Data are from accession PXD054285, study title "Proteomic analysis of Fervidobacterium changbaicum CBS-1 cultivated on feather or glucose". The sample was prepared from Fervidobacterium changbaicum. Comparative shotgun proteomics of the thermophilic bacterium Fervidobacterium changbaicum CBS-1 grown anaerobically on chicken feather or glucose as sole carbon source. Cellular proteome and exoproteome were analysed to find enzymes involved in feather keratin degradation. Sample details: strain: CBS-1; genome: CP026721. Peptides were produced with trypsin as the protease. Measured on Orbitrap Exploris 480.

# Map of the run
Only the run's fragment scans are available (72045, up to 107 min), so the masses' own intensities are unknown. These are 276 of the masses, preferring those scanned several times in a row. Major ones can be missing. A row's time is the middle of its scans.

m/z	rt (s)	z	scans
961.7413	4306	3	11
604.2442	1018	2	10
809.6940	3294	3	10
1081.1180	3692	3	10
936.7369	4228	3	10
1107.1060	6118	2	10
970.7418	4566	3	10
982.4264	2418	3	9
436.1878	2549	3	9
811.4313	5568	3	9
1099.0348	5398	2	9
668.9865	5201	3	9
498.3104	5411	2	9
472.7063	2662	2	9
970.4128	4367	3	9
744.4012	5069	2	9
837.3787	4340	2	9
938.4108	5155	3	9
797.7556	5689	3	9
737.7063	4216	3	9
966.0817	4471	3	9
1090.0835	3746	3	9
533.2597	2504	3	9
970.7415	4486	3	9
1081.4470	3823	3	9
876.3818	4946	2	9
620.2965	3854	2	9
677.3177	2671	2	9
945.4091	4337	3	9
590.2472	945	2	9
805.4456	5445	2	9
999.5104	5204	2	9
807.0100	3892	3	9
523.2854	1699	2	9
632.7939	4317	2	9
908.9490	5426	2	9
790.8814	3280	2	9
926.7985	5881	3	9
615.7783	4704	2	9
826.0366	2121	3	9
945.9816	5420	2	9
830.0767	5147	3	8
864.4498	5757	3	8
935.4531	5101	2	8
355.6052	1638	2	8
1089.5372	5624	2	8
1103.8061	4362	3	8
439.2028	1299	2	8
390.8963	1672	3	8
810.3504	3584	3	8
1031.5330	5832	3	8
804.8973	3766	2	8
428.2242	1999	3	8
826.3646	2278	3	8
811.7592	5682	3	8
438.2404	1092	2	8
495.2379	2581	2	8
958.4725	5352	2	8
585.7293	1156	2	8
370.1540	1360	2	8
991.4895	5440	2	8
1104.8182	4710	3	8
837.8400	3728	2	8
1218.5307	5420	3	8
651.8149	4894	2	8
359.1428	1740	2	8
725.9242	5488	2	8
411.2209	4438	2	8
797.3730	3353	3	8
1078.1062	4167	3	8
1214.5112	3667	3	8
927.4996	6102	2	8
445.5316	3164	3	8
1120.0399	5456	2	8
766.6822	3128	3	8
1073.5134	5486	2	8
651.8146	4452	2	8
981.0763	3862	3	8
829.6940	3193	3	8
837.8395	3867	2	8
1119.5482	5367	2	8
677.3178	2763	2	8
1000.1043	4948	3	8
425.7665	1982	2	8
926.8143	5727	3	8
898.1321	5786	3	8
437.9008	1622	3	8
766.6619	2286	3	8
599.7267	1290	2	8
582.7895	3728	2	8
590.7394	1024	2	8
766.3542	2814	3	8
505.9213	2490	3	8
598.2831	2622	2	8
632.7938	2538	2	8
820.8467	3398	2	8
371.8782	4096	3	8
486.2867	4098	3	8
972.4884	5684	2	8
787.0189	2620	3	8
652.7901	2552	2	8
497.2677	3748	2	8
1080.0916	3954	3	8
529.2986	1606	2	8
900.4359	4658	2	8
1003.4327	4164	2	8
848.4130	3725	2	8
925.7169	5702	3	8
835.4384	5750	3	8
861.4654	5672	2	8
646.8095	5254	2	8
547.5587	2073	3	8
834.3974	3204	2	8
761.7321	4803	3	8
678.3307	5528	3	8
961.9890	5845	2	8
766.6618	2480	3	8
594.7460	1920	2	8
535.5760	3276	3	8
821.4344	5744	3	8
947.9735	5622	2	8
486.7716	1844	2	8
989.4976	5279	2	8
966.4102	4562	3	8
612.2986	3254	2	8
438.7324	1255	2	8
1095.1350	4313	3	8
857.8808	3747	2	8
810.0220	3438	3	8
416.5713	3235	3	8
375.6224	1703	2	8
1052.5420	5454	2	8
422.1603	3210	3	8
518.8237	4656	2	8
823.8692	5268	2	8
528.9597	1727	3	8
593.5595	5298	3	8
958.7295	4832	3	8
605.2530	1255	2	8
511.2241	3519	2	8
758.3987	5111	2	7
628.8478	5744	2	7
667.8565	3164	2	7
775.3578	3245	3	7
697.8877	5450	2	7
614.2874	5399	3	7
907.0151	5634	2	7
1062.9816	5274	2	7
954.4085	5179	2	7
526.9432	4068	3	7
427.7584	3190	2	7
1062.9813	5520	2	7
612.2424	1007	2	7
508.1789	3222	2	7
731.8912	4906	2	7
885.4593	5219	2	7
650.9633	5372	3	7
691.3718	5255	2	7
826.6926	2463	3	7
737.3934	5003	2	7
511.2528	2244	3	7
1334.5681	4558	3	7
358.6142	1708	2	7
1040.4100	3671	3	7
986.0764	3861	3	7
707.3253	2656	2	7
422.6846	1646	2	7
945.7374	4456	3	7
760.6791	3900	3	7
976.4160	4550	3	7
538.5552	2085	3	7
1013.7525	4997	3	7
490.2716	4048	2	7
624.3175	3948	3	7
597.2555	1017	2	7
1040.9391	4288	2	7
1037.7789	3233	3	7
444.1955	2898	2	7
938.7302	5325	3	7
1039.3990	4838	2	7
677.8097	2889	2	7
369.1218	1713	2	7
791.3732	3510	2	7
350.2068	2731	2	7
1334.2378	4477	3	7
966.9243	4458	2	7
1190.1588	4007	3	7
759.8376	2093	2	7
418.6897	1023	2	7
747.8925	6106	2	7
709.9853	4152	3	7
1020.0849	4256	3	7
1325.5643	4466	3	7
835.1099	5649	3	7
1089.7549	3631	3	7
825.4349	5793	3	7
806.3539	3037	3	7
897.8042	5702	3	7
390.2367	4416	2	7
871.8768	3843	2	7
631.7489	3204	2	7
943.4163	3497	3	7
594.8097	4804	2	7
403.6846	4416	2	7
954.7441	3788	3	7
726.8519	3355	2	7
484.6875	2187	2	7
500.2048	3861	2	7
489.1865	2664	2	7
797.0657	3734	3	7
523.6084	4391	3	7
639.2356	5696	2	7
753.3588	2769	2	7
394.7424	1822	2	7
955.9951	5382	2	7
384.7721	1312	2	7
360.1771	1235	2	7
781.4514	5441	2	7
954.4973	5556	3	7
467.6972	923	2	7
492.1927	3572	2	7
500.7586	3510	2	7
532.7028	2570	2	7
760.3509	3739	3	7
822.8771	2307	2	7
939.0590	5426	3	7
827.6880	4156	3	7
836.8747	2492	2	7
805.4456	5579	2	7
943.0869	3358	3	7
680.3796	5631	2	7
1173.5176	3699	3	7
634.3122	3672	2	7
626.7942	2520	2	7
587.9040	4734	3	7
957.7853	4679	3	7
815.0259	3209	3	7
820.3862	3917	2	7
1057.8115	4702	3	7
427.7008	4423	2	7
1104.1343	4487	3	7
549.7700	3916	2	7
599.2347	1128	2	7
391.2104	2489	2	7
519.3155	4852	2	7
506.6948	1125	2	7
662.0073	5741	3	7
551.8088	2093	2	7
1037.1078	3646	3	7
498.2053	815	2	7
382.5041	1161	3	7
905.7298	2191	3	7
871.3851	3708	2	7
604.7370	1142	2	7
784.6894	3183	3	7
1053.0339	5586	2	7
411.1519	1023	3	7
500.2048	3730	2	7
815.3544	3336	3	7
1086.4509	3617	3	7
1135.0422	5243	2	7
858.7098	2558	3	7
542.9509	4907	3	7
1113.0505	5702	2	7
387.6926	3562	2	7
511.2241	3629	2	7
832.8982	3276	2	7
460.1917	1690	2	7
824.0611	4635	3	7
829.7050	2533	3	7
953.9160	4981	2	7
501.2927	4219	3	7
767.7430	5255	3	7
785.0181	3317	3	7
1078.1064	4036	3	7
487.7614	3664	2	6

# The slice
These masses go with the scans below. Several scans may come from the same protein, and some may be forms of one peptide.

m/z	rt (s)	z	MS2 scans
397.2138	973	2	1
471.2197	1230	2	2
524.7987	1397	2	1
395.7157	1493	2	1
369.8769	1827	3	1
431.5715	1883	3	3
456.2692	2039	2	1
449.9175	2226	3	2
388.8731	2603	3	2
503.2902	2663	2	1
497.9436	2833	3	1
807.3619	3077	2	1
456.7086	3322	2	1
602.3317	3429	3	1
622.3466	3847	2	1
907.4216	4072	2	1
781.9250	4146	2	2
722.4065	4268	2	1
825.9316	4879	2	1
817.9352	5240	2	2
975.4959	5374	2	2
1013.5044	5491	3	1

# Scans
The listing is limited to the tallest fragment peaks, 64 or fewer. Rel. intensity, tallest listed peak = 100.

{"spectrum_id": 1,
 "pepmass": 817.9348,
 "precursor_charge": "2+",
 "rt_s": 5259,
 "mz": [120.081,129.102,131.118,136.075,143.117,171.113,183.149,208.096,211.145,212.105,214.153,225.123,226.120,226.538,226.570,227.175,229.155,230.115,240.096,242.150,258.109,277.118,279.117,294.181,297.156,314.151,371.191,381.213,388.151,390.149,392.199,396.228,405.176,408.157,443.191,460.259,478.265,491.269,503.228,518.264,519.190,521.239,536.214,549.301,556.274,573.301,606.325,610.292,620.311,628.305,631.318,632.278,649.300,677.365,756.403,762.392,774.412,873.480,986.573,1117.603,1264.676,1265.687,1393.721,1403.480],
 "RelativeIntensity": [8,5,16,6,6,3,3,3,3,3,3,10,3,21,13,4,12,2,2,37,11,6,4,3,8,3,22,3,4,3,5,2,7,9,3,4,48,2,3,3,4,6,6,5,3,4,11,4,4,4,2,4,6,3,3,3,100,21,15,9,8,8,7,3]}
Explained peaks:
y2+: 294.181
y3+: 381.213
y4+: 478.265
y5+: 549.301
y6+: 606.325
y7+: 677.365
y8+: 774.412
y9+: 873.480
y10+: 986.573
y11+: 1117.603
y12+: 1264.676
y13+: 1393.721
b2+: 242.150
b3+: 371.191
b4+: 518.264
b5+: 649.300
b6+: 762.392
y1-H2O+: 129.102
y4-H2O+: 460.259
y8-H2O+: 756.403
b2-NH3+: 225.123
b5-NH3+: 632.278
a2+: 214.153
int(PAG): 226.120
int(QE-CO): 230.115
int(QE-H2O): 240.096
int(QE): 258.109
int(EF): 277.118
int(FM): 279.117
int(PAGA): 297.156
int(EFM-H2O): 390.149
int(FML): 392.199
int(QEF): 405.176
int(EFM): 408.157
int(FMLV): 491.269
int(EFML): 521.239
int(QEFM): 536.214
imm F: 120.081
y12+ M+1: 1265.687
ID: IQEFMLVPAGAPSFK
Probability: 0.99

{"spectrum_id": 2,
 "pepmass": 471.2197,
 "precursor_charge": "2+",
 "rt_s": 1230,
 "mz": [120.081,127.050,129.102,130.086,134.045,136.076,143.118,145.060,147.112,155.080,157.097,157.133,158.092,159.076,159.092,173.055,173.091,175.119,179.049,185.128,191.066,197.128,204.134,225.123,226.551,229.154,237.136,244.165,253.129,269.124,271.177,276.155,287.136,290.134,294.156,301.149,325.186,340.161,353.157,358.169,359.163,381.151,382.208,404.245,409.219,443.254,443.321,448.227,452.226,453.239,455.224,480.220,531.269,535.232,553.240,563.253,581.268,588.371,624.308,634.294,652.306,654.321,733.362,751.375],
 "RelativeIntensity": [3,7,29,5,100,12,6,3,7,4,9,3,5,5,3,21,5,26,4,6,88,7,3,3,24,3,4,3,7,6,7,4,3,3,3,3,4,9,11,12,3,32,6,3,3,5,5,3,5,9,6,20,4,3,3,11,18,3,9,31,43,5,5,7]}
Explained peaks:
y1+: 134.045
y2+: 191.066
y3+: 290.134
b4+: 381.151
b5+: 480.220
b6+: 581.268
b7+: 652.306
b8+: 751.375
y2-H2O+: 173.055
b6-H2O+: 563.253
b7-H2O+: 634.294
b8-H2O+: 733.362
a2+: 159.076
a4+: 353.157
a5+: 452.226
a7+: 624.308
int(VG-CO): 129.102
int(TA-H2O): 155.080
int(VG): 157.097
int(TA): 173.091
int(HV): 237.136
int(GHV): 294.156
int(HVTA): 409.219
ID: DAGHVTAVGD
Probability: 0.99

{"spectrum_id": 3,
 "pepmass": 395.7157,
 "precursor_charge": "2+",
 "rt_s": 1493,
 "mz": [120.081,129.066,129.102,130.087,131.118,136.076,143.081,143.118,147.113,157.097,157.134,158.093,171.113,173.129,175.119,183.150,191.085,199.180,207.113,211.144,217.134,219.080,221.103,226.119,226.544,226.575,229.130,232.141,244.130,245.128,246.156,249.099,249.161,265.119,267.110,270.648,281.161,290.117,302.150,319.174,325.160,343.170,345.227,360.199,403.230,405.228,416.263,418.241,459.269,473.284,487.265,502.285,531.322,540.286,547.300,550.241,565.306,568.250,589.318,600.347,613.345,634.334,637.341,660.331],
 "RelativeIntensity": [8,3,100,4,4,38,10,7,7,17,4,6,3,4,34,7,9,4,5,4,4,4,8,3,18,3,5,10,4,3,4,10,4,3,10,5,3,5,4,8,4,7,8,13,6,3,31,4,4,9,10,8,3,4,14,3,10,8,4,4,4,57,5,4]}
Explained peaks:
y1+: 175.119
y2+: 246.156
y3+: 345.227
y4+: 416.263
y5+: 547.300
y6+: 634.334
b2+: 157.097
b3+: 244.130
y1-NH3+: 158.093
y2-NH3+: 229.130
b3-H2O+: 226.119
a2+: 129.102
int(AV-CO): 143.118
int(AV): 171.113
int(SM-CO): 191.085
int(SM): 219.080
int(SMA): 290.117
ID: GVSMAVAR
Probability: 0.99

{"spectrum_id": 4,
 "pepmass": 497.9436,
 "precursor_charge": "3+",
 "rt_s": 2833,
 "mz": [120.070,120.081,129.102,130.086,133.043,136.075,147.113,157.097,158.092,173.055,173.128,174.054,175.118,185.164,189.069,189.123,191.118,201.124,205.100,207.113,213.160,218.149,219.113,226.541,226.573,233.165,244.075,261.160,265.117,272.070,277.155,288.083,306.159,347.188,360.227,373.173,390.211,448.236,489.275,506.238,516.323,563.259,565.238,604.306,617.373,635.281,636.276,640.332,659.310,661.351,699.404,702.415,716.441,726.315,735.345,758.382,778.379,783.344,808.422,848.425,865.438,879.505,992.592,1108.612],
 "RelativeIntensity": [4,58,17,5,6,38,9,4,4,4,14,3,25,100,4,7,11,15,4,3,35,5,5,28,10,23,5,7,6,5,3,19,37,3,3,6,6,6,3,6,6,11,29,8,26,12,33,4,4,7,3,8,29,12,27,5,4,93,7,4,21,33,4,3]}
Explained peaks:
y1+: 175.118
y4+: 516.323
y5+: 617.373
y6+: 716.441
y7+: 879.505
y8+: 992.592
y11++: 640.332
b2+: 213.160
y1-NH3+: 158.092
a2+: 185.164
int(GDD): 288.083
imm Y: 136.075
ID: IVGDDLYVTNVKR
Probability: 0.99

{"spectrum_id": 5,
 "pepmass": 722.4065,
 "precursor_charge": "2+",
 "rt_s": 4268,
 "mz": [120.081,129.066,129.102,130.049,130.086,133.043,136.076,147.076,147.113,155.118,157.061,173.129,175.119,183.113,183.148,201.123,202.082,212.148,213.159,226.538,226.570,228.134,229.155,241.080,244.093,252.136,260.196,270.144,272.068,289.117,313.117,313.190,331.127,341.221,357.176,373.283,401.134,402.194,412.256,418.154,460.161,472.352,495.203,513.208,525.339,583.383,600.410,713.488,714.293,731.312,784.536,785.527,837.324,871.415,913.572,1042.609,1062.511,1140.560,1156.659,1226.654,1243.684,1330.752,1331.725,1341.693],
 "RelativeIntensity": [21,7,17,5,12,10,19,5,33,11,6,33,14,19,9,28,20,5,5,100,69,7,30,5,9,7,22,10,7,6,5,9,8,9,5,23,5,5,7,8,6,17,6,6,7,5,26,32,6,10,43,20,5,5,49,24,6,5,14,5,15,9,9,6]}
Explained peaks:
y1+: 147.113
y2+: 260.196
y3+: 373.283
y4+: 472.352
y5+: 600.410
y6+: 713.488
y7+: 784.536
y8+: 913.572
y9+: 1042.609
y10+: 1156.659
y11+: 1243.684
b2+: 201.123
b4+: 402.194
b7+: 731.312
y1-H2O+: 129.102
y1-NH3+: 130.086
y5-NH3+: 583.383
y11-NH3+: 1226.654
b2-H2O+: 183.113
b3-H2O+: 270.144
b7-NH3+: 714.293
a2+: 173.129
int(SN): 202.082
int(VL): 213.159
int(QV): 228.134
int(NE): 244.093
int(SSN): 289.117
int(SNE-H2O): 313.117
int(SNE): 331.127
int(IQV): 341.221
int(AIQV): 412.256
int(SSNE): 418.154
ID: LSSNEEAIQVLIK
Probability: 0.99

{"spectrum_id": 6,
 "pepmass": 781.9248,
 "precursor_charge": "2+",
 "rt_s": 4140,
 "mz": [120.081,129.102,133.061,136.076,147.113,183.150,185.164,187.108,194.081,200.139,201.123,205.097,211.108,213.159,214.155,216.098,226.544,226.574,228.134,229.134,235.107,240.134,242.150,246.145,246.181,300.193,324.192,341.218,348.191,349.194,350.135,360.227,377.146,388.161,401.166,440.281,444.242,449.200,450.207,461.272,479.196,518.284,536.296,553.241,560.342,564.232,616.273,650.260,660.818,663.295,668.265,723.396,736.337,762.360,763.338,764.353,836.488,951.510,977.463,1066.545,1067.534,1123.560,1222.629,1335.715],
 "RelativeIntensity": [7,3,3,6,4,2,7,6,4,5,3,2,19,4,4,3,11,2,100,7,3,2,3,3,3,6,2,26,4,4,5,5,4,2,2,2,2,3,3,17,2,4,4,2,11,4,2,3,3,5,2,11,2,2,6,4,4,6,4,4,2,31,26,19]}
Explained peaks:
y1+: 147.113
y2+: 246.181
y3+: 360.227
y4+: 461.272
y5+: 560.342
y6+: 723.396
y7+: 836.488
y8+: 951.510
y9+: 1066.545
y10+: 1123.560
y11+: 1222.629
y12+: 1335.715
b2+: 228.134
b3+: 341.218
b4+: 440.281
y1-H2O+: 129.102
y4-NH3+: 444.242
b2-NH3+: 211.108
b3-NH3+: 324.192
a2+: 200.139
int(IV-CO): 185.164
int(VT): 201.123
int(IV): 213.159
int(QI-CO): 214.155
int(TN): 216.098
int(QI): 242.150
int(GDDL): 401.166
imm Y: 136.076
ID: VQIVGDDLYVTNVK
Probability: 0.99

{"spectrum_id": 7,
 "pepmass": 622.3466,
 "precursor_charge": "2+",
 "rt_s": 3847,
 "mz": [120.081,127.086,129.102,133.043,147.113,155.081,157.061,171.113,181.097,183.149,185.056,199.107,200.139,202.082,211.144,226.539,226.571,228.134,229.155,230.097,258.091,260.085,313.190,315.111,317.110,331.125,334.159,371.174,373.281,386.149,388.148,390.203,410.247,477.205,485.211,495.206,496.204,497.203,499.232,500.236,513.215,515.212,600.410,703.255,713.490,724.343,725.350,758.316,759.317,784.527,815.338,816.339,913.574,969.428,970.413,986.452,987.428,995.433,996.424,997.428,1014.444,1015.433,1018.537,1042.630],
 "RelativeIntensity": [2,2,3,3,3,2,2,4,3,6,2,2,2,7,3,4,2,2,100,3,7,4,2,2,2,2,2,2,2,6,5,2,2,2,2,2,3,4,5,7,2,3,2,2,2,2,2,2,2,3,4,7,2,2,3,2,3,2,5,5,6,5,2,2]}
Against scan 5, the neutral mass is about 200.12 Da lighter. Recurring here: scan 5's y1+, y3+, y5+, y6+, y7+, y8+ and y9+.
Explained peaks:
y1+: 147.113
y3+: 373.281
y5+: 600.410
y6+: 713.490
y7+: 784.527
y8+: 913.574
y9+: 1042.630
b2+: 202.082
b3+: 331.125
y1-H2O+: 129.102
b2-NH3+: 185.056
ID: SNEEAIQVLIK
Probability: 0.90

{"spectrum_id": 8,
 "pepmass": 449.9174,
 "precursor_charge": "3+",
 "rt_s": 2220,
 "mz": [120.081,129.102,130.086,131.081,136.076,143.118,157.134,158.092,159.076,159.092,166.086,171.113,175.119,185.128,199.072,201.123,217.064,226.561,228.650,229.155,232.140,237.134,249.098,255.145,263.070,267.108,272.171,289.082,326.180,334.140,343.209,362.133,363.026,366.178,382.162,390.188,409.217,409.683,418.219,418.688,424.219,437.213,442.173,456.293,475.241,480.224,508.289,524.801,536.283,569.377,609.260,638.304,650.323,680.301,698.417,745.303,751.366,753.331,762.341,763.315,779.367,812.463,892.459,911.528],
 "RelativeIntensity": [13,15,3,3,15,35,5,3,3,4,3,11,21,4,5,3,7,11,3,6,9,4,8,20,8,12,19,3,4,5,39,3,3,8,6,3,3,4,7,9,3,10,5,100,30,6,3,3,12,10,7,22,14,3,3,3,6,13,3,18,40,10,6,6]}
Explained peaks:
y1+: 175.119
y2+: 272.171
y3+: 343.209
y4+: 456.293
y4++: 228.650
y5+: 569.377
y6+: 698.417
y7+: 812.463
y8+: 911.528
y9++: 524.801
b2+: 171.113
b4+: 437.213
b5+: 536.283
b6+: 650.323
b7+: 779.367
b7++: 390.188
b8+: 892.459
y1-NH3+: 158.092
y2-NH3+: 255.145
y3-NH3+: 326.180
b7-NH3+: 762.341
a2+: 143.118
a4+: 409.217
a5+: 508.289
int(IA-CO): 157.134
int(IA): 185.128
int(HV): 237.134
int(EH-H2O): 249.098
int(EH): 267.108
int(VEH): 366.178
ID: AVEHVNEIIAPR
Probability: 0.99

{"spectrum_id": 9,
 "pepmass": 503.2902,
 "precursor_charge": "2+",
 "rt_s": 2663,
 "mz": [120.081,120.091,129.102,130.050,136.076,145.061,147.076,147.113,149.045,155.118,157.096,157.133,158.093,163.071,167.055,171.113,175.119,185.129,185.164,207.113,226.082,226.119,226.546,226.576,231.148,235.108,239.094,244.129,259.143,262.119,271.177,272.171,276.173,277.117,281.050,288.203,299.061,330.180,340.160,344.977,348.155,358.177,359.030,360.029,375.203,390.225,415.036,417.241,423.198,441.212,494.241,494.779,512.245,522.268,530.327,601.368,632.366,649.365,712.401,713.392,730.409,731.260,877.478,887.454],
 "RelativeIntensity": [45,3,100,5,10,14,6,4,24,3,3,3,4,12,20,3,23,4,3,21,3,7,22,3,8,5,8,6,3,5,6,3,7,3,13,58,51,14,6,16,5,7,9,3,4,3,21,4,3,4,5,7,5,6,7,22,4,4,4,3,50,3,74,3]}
Explained peaks:
y1+: 175.119
y2+: 288.203
y3+: 417.241
y4+: 530.327
y5+: 601.368
y6+: 730.409
y7+: 877.478
b2+: 276.173
y1-NH3+: 158.093
y2-NH3+: 271.177
y6-H2O+: 712.401
y6-NH3+: 713.392
b2-NH3+: 259.143
prec-NH3++: 494.779
int(FEA): 348.155
imm F: 120.081
ID: KFEALELR
Probability: 0.99

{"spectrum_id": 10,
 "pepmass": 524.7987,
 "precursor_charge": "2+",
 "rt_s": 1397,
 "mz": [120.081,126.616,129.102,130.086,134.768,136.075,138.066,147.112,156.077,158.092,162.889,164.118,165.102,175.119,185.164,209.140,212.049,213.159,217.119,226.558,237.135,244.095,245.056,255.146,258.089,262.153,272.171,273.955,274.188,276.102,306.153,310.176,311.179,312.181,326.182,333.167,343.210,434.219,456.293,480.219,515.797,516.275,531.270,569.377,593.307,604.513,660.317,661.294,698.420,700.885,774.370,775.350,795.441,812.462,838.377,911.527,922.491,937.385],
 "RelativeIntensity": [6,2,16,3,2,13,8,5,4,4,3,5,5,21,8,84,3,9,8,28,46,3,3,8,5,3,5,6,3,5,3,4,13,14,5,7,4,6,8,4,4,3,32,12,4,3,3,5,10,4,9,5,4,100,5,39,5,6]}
Against scan 8, the neutral mass is about 299.15 Da lighter. Recurring here: that scan's y1+, y2+, y3+, y4+, y5+, y6+, y7+ and y8+. Shifted by that mass: that scan's b5+ to 237.135 (b2+ here), b7+ to 480.219 (b4+ here), b8+ to 593.307 (b5+ here).
Explained peaks:
y1+: 175.119
y2+: 272.171
y3+: 343.210
y4+: 456.293
y5+: 569.377
y6+: 698.420
y7+: 812.462
y8+: 911.527
b2+: 237.135
b4+: 480.219
b5+: 593.307
y1-NH3+: 158.092
y2-NH3+: 255.146
y3-NH3+: 326.182
y7-NH3+: 795.441
b3-H2O+: 333.167
a2+: 209.140
prec-H2O++: 515.797
int(NE): 244.095
ID: HVNEIIAPR
Probability: 0.99

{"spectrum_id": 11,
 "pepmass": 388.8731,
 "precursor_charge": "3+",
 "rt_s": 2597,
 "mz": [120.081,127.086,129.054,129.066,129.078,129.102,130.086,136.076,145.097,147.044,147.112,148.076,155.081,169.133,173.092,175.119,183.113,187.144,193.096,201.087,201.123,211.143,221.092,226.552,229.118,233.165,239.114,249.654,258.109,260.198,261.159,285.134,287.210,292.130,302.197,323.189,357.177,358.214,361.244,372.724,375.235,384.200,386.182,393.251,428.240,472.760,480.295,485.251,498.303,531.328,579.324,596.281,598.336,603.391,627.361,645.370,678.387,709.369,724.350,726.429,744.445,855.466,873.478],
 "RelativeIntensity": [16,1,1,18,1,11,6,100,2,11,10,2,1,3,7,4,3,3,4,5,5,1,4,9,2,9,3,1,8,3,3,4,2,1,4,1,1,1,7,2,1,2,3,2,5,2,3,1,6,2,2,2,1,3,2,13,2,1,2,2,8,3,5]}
Explained peaks:
y1+: 147.112
y2+: 260.198
y3+: 361.244
y4+: 498.303
y4++: 249.654
y5+: 645.370
y5++: 323.189
y6+: 744.445
y6++: 372.724
y7+: 873.478
y8++: 472.760
b2+: 221.092
b3+: 292.130
y1-H2O+: 129.102
y1-NH3+: 130.086
y4-H2O+: 480.295
y5-H2O+: 627.361
y6-H2O+: 726.429
y7-H2O+: 855.466
y7-H2O++: 428.240
a2+: 193.096
int(GA): 129.066
int(AE-CO): 173.092
int(AE): 201.087
int(EV-CO): 201.123
int(EV): 229.118
int(HT): 239.114
int(GAE): 258.109
int(FH): 285.134
int(GAEV): 357.177
int(VFH): 384.200
int(FHT): 386.182
int(VFHT): 485.251
imm F: 120.081
imm Y: 136.076
ID: YGAEVFHTLK
Probability: 0.99

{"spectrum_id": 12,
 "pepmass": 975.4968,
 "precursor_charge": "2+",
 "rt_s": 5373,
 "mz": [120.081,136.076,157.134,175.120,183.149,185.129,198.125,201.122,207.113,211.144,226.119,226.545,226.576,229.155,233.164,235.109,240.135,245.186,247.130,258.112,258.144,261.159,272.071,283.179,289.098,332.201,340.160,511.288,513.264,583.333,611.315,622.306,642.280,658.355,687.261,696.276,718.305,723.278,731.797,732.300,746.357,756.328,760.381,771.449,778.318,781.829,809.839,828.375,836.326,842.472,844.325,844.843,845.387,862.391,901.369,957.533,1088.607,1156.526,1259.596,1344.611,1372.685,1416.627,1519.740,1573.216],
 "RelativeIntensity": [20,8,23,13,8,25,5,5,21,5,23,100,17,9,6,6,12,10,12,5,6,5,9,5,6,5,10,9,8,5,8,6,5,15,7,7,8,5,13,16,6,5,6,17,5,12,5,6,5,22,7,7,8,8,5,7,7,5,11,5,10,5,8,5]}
Explained peaks:
y2+: 247.130
y10+: 1088.607
b2+: 185.129
b5+: 513.264
b8+: 862.391
b12+: 1259.596
b13+: 1372.685
b14+: 1519.740
b14++: 760.381
a2+: 157.134
int(PGK): 283.179
int(FIA): 332.201
int(PGKDI): 511.288
int(PGKDIF): 658.355
imm F: 120.081
imm Y: 136.076
ID: AIEQAGYEPGKDIFIALD
Probability: 0.75

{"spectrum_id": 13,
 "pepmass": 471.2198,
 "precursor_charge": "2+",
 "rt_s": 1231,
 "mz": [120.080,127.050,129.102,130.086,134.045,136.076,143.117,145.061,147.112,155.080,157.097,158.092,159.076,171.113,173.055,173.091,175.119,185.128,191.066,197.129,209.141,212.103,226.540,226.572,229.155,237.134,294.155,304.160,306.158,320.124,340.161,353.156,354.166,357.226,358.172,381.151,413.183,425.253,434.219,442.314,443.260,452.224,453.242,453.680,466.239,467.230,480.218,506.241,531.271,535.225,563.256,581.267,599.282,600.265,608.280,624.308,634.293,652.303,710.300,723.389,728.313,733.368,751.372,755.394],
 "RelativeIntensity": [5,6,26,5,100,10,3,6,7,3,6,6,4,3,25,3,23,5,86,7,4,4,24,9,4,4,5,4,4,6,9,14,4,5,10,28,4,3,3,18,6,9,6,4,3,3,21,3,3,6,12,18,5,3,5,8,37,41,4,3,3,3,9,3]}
Same precursor as scan 2 and at about the same time. Recurring here: scan 2's b4+, b5+, b6+, b7+, b8+, y1+ and y2+.
Explained peaks:
y1+: 134.045
y2+: 191.066
b4+: 381.151
b5+: 480.218
b6+: 581.267
b7+: 652.303
b8+: 751.372
y2-H2O+: 173.055
b6-H2O+: 563.256
b7-H2O+: 634.293
b8-H2O+: 733.368
a2+: 159.076
a4+: 353.156
a5+: 452.224
a7+: 624.308
int(VG-CO): 129.102
int(AV-CO): 143.117
int(TA-H2O): 155.080
int(VG): 157.097
int(AV): 171.113
int(TA): 173.091
int(HV-CO): 209.141
int(HV): 237.134
int(GHV): 294.155
ID: DAGHVTAVGD
Probability: 0.99

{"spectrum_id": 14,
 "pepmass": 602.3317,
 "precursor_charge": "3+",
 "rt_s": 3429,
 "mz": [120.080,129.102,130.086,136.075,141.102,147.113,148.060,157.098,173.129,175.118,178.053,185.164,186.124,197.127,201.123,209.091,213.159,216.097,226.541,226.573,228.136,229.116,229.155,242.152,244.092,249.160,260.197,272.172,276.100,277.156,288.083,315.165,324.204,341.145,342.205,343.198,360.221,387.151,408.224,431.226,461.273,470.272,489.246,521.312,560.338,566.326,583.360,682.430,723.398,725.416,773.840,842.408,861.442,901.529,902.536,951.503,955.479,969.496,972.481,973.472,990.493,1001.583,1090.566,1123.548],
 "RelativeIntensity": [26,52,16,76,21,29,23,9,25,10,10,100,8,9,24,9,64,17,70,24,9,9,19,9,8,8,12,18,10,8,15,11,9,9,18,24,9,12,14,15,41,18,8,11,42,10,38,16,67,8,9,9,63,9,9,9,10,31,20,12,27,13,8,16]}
Relative to scan 6, the neutral mass is about 242.14 Da heavier. The peaks in common include that scan's y1+, y3+, y4+, y5+, y6+, y8+ and y10+. Moved by the same mass: that scan's b2+ to 470.272 (b5+ here), b3+ to 583.360 (b6+ here), b4+ to 682.430 (b7+ here).
Explained peaks:
y1+: 147.113
y3+: 360.221
y4+: 461.273
y5+: 560.338
y6+: 723.398
y8+: 951.503
y10+: 1123.548
b5+: 470.272
b6+: 583.360
b7+: 682.430
b10+: 969.496
y1-H2O+: 129.102
y1-NH3+: 130.086
y2-NH3+: 229.155
y3-NH3+: 343.198
b4-H2O+: 324.204
b6-NH3+: 566.326
int(GDD): 288.083
int(VTN): 315.165
int(VGDD): 387.151
imm Y: 136.075
ID: GGKVQIVGDDLYVTNVK
Probability: 0.99

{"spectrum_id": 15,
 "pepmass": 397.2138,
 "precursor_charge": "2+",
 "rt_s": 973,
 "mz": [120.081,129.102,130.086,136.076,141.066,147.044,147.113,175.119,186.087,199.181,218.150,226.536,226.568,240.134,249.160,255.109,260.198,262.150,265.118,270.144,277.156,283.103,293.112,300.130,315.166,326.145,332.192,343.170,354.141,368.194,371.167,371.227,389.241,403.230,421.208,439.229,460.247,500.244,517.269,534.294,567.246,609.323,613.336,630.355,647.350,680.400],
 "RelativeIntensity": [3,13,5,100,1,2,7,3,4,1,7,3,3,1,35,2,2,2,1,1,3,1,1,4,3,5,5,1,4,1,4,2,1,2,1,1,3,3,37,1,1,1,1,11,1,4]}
Explained peaks:
y1+: 147.113
y2+: 218.150
y3+: 332.192
y4+: 403.230
y5+: 460.247
y6+: 517.269
y7+: 630.355
b2+: 277.156
y1-H2O+: 129.102
y1-NH3+: 130.086
y3-NH3+: 315.166
y6-NH3+: 500.244
a2+: 249.160
int(AN): 186.087
int(GGAN): 300.130
imm Y: 136.076
ID: YLGGANAK
Probability: 0.99

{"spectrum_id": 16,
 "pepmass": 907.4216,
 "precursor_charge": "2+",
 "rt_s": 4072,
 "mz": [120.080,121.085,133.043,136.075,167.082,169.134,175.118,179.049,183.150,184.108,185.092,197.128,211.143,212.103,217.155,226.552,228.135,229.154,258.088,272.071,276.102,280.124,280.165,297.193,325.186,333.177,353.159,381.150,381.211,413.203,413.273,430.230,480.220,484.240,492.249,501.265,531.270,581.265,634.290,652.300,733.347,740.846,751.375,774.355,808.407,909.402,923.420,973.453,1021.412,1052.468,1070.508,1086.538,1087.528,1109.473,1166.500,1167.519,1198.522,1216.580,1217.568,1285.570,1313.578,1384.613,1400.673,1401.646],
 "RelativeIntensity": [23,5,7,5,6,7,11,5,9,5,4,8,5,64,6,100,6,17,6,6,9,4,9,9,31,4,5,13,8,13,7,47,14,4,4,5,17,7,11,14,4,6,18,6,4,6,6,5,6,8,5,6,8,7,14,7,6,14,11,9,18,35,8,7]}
Relative to scan 13, the neutral mass is about 872.40 Da heavier. Shared peaks include scan 13's b4+, b5+, b6+, b7+ and b8+.
Explained peaks:
y3+: 333.177
y4+: 430.230
y5+: 501.265
b4+: 381.150
b5+: 480.220
b6+: 581.265
b7+: 652.300
b8+: 751.375
b9+: 808.407
b10+: 923.420
b11+: 1052.468
b12+: 1109.473
b13+: 1166.500
b14+: 1313.578
b15+: 1384.613
y4-NH3+: 413.203
y5-NH3+: 484.240
b7-H2O+: 634.290
a4+: 353.159
int(AVG): 228.135
int(PNL): 325.186
imm F: 120.080
imm F M+1: 121.085
ID: DAGHVTAVGDEGGFAPNLS
Probability: 0.99

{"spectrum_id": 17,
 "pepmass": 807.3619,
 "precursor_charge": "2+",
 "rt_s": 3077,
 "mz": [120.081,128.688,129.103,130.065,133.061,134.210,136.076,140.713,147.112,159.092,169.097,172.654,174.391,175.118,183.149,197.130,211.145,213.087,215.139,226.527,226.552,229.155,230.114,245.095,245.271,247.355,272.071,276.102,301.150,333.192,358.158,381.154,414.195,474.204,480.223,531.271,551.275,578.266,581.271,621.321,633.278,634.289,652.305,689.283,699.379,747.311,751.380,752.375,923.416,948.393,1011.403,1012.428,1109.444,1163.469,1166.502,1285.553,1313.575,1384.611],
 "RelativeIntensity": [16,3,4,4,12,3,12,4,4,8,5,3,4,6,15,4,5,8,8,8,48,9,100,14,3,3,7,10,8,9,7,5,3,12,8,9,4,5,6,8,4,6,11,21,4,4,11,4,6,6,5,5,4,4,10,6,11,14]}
Compared with scan 16, the neutral mass is about 200.12 Da lighter. The peaks in common include scan 16's b5+, b6+, b7+, b8+, b10+, b13+, b14+ and b15+. Shifted by that mass: that scan's y3+ to 133.061 (y1+ here), y4+ to 230.114 (y2+ here), y5+ to 301.150 (y3+ here).
Explained peaks:
y1+: 133.061
y2+: 230.114
y3+: 301.150
b4+: 381.154
b5+: 480.223
b6+: 581.271
b7+: 652.305
b8+: 751.380
b10+: 923.416
b13+: 1166.502
b14+: 1313.575
b15+: 1384.611
y2-NH3+: 213.087
b7-H2O+: 634.289
int(AP): 169.097
imm F: 120.081
ID: DAGHVTAVGDEGGFAPN
Probability: 0.99

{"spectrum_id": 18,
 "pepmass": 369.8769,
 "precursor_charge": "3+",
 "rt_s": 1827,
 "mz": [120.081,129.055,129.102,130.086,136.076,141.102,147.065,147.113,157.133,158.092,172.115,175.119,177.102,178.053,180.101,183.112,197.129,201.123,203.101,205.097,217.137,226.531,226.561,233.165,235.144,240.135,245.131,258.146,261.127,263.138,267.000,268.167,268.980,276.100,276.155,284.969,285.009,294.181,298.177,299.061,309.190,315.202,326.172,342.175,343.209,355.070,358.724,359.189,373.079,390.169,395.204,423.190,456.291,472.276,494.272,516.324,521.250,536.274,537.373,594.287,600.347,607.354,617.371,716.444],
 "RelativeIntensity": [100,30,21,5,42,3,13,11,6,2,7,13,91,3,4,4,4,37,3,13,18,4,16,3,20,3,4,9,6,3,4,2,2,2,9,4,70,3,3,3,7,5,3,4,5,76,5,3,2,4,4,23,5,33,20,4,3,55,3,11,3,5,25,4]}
Compared with scan 4, the neutral mass is about 384.20 Da lighter. The peaks in common include that scan's y1+, y4+, y5+ and y6+.
Explained peaks:
y1+: 175.119
y4+: 516.324
y5+: 617.371
y5++: 309.190
y6+: 716.444
y6++: 358.724
y1-NH3+: 158.092
y5-NH3+: 600.347
a2+: 201.123
imm Y: 136.076
ID: DLYVTNVKR
Probability: 0.55

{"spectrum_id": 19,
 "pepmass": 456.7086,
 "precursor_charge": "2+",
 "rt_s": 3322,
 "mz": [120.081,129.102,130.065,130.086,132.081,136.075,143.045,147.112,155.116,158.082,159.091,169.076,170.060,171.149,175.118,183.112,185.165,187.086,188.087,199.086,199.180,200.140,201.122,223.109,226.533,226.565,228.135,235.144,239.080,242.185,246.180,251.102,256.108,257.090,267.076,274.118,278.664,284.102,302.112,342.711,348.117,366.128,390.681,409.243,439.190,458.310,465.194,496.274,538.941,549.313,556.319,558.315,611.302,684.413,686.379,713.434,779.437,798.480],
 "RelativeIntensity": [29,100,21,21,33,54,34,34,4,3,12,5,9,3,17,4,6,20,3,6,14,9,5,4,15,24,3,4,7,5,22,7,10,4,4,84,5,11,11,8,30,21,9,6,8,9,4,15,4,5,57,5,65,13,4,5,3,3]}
Explained peaks:
y1+: 147.112
y2+: 246.180
y3+: 409.243
y4+: 496.274
y5+: 611.302
b2+: 302.112
y1-H2O+: 129.102
y1-NH3+: 130.086
y6-NH3++: 390.681
b2-H2O+: 284.102
a2+: 274.118
int(DSY-H2O): 348.117
int(DSY): 366.128
int(DSYV): 465.194
imm Y: 136.075
imm W: 159.091
ID: DWDSYVK
Probability: 0.99

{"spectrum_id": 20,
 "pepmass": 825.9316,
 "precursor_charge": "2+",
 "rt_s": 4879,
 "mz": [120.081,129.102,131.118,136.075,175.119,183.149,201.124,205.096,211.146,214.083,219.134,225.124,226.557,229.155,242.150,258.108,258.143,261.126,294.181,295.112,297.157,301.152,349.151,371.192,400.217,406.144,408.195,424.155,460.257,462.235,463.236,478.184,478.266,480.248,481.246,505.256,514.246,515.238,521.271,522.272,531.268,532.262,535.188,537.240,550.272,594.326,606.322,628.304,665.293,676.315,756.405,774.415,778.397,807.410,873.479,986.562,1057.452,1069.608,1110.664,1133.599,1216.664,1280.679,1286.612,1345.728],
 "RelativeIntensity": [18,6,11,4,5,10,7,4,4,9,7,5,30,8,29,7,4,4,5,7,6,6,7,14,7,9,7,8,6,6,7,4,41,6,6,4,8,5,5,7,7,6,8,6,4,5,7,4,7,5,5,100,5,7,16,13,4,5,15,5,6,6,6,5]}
Relative to scan 1, this peptide measures about 15.99 Da heavier. The peaks in common include scan 1's b2+, b3+, y2+, y4+, y6+, y8+, y9+ and y10+. Shifted by that mass: scan 1's b5+ to 665.293, y11+ to 1133.599, y12+ to 1280.679.
Explained peaks:
y2+: 294.181
y4+: 478.266
y6+: 606.322
y8+: 774.415
y9+: 873.479
y10+: 986.562
y11+: 1133.599
y12+: 1280.679
b2+: 242.150
b3+: 371.192
b5+: 665.293
y1-H2O+: 129.102
y4-H2O+: 460.257
y8-H2O+: 756.405
y11-CH4SO+: 1069.608
y12-CH4SO+: 1216.664
b2-NH3+: 225.124
int(QE): 258.108
int(M(ox)L): 261.126
int(FM(ox)): 295.112
int(PAGA): 297.157
int(EFM(ox)-H2O): 406.144
int(FM(ox)L): 408.195
int(EFM(ox)): 424.155
int(EFM(ox)L): 537.240
imm F: 120.081
ID: IQEFM(ox)LVPAGAPSFK
Probability: 0.99

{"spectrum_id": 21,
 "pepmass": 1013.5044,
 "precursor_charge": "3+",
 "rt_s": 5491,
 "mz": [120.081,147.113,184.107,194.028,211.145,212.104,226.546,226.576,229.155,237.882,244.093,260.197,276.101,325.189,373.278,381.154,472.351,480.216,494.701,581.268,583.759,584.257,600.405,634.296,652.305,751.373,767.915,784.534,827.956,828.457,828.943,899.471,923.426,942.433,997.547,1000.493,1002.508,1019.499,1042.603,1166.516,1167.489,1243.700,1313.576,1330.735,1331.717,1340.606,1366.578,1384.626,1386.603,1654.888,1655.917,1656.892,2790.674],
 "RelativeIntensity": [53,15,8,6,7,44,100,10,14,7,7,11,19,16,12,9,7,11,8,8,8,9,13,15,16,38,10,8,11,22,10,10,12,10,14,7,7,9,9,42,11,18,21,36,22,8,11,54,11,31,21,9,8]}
Compared with scan 16, the neutral mass is about 1224.66 Da heavier. The peaks in common include that scan's b5+, b6+, b7+, b8+, b10+, b13+, b14+ and b15+. Shifted by that mass: scan 16's y4+ to 1654.888 (y15+ here).
Explained peaks:
y1+: 147.113
y2+: 260.197
y3+: 373.278
y4+: 472.351
y5+: 600.405
y7+: 784.534
y9+: 1042.603
y11+: 1243.700
y12+: 1330.735
y15+: 1654.888
y15++: 827.956
b3+: 244.093
b4+: 381.154
b5+: 480.216
b6+: 581.268
b7+: 652.305
b8+: 751.373
b10+: 923.426
b13+: 1166.516
b13++: 583.759
b14+: 1313.576
b15+: 1384.626
b7-H2O+: 634.296
b15-H2O+: 1366.578
int(PN-CO): 184.107
int(PN): 212.104
int(PNL): 325.189
imm F: 120.081
b13++ M+1: 584.257
ID: DAGHVTAVGDEGGFAPNLSSNEEAIQVLIK
Probability: 0.99

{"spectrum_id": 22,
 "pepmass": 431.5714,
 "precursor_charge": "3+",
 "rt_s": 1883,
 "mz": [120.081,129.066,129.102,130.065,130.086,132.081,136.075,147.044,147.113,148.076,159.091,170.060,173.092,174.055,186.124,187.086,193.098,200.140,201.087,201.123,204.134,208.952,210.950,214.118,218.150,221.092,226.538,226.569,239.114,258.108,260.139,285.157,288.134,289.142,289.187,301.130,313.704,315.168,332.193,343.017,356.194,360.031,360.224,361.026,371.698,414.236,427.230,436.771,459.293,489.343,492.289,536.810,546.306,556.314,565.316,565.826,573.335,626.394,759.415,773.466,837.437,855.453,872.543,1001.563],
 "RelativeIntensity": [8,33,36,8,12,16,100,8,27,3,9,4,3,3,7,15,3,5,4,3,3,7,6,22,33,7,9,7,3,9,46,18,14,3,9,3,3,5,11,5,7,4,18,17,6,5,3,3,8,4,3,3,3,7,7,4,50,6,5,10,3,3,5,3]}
Relative to scan 11, the neutral mass is about 128.09 Da heavier. Shared peaks include scan 11's b2+ and y1+. Shifted by that mass, divided by the ion's charge: scan 11's y3+ to 489.343 (y4+ here), y4+ to 626.394 (y5+ here), y4++ to 313.704 (y5++ here), y5+ to 773.466 (y6+ here), y6+ to 872.543 (y7+ here).
Explained peaks:
y1+: 147.113
y4+: 489.343
y5+: 626.394
y5++: 313.704
y6+: 773.466
y7+: 872.543
y7++: 436.771
y8+: 1001.563
y9++: 536.810
y10++: 565.316
b2+: 221.092
y1-H2O+: 129.102
y1-NH3+: 130.086
y8-H2O++: 492.289
y10-H2O++: 556.314
a2+: 193.098
int(GAE): 258.108
imm F: 120.081
imm Y: 136.075
ID: YGAEVFHTLKK
Probability: 0.99

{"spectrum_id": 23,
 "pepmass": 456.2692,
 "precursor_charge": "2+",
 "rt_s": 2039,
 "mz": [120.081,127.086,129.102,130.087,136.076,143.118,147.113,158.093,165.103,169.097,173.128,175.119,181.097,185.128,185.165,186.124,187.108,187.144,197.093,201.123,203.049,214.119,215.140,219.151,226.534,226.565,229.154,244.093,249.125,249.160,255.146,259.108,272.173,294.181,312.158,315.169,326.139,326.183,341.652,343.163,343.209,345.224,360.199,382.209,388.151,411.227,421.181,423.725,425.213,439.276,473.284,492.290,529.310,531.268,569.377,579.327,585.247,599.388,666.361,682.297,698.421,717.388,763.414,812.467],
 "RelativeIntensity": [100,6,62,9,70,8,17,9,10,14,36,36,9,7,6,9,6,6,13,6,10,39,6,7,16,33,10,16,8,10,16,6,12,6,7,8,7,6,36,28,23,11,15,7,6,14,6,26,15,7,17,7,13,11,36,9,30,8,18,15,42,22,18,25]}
Relative to scan 10, the neutral mass is about 137.06 Da lighter. Shared peaks include scan 10's y1+, y2+, y3+, y5+, y6+ and y7+. Moved by the same mass: scan 10's b4+ to 343.163 (b3+ here).
Explained peaks:
y1+: 175.119
y2+: 272.173
y3+: 343.209
y5+: 569.377
y6+: 698.421
y7+: 812.467
b2+: 214.119
b3+: 343.163
y1-NH3+: 158.093
y2-NH3+: 255.146
y3-NH3+: 326.183
b2-NH3+: 197.093
b3-NH3+: 326.139
a2+: 186.124
a3+: 315.169
ID: VNEIIAPR
Probability: 0.99

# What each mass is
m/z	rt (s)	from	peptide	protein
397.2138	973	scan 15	YLGGANAK	eno
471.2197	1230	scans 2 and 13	DAGHVTAVGD	eno
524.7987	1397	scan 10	HVNEIIAPR	eno
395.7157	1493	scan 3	GVSMAVAR	eno
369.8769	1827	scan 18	DLYVTNVKR (uncertain)	eno, if the peptide is right
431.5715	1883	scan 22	YGAEVFHTLKK	eno
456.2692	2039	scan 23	VNEIIAPR	eno
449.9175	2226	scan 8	AVEHVNEIIAPR	eno
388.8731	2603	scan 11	YGAEVFHTLK	eno
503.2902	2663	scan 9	KFEALELR	eno
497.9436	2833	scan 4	IVGDDLYVTNVKR	eno
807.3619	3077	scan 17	DAGHVTAVGDEGGFAPN	eno
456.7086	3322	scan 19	DWDSYVK	eno
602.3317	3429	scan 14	GGKVQIVGDDLYVTNVK	eno
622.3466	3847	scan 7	SNEEAIQVLIK	eno
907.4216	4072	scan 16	DAGHVTAVGDEGGFAPNLS	eno
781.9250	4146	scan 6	VQIVGDDLYVTNVK	eno
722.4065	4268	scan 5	LSSNEEAIQVLIK	eno
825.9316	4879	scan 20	IQEFM(ox)LVPAGAPSFK	eno
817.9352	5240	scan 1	IQEFMLVPAGAPSFK	eno
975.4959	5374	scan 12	AIEQAGYEPGKDIFIALD (uncertain)	eno, if the peptide is right
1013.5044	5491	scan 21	DAGHVTAVGDEGGFAPNLSSNEEAIQVLIK	eno

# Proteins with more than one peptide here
- Scans 1, 2, 3, 4, 5, 6, 7, 8, 9, 10, 11, 13, 14, 15, 16, 17, 19, 20, 21, 22 and 23: 19 peptides of Enolase (eno, A0ABX5QSN3). These scans cover residues 46-53, 68-79, 114-121, 134-141, 163-177, 182-192, 196-225, 295-301 and 307-324 of its 431 residues. Scans 12 and 18 may belong here too.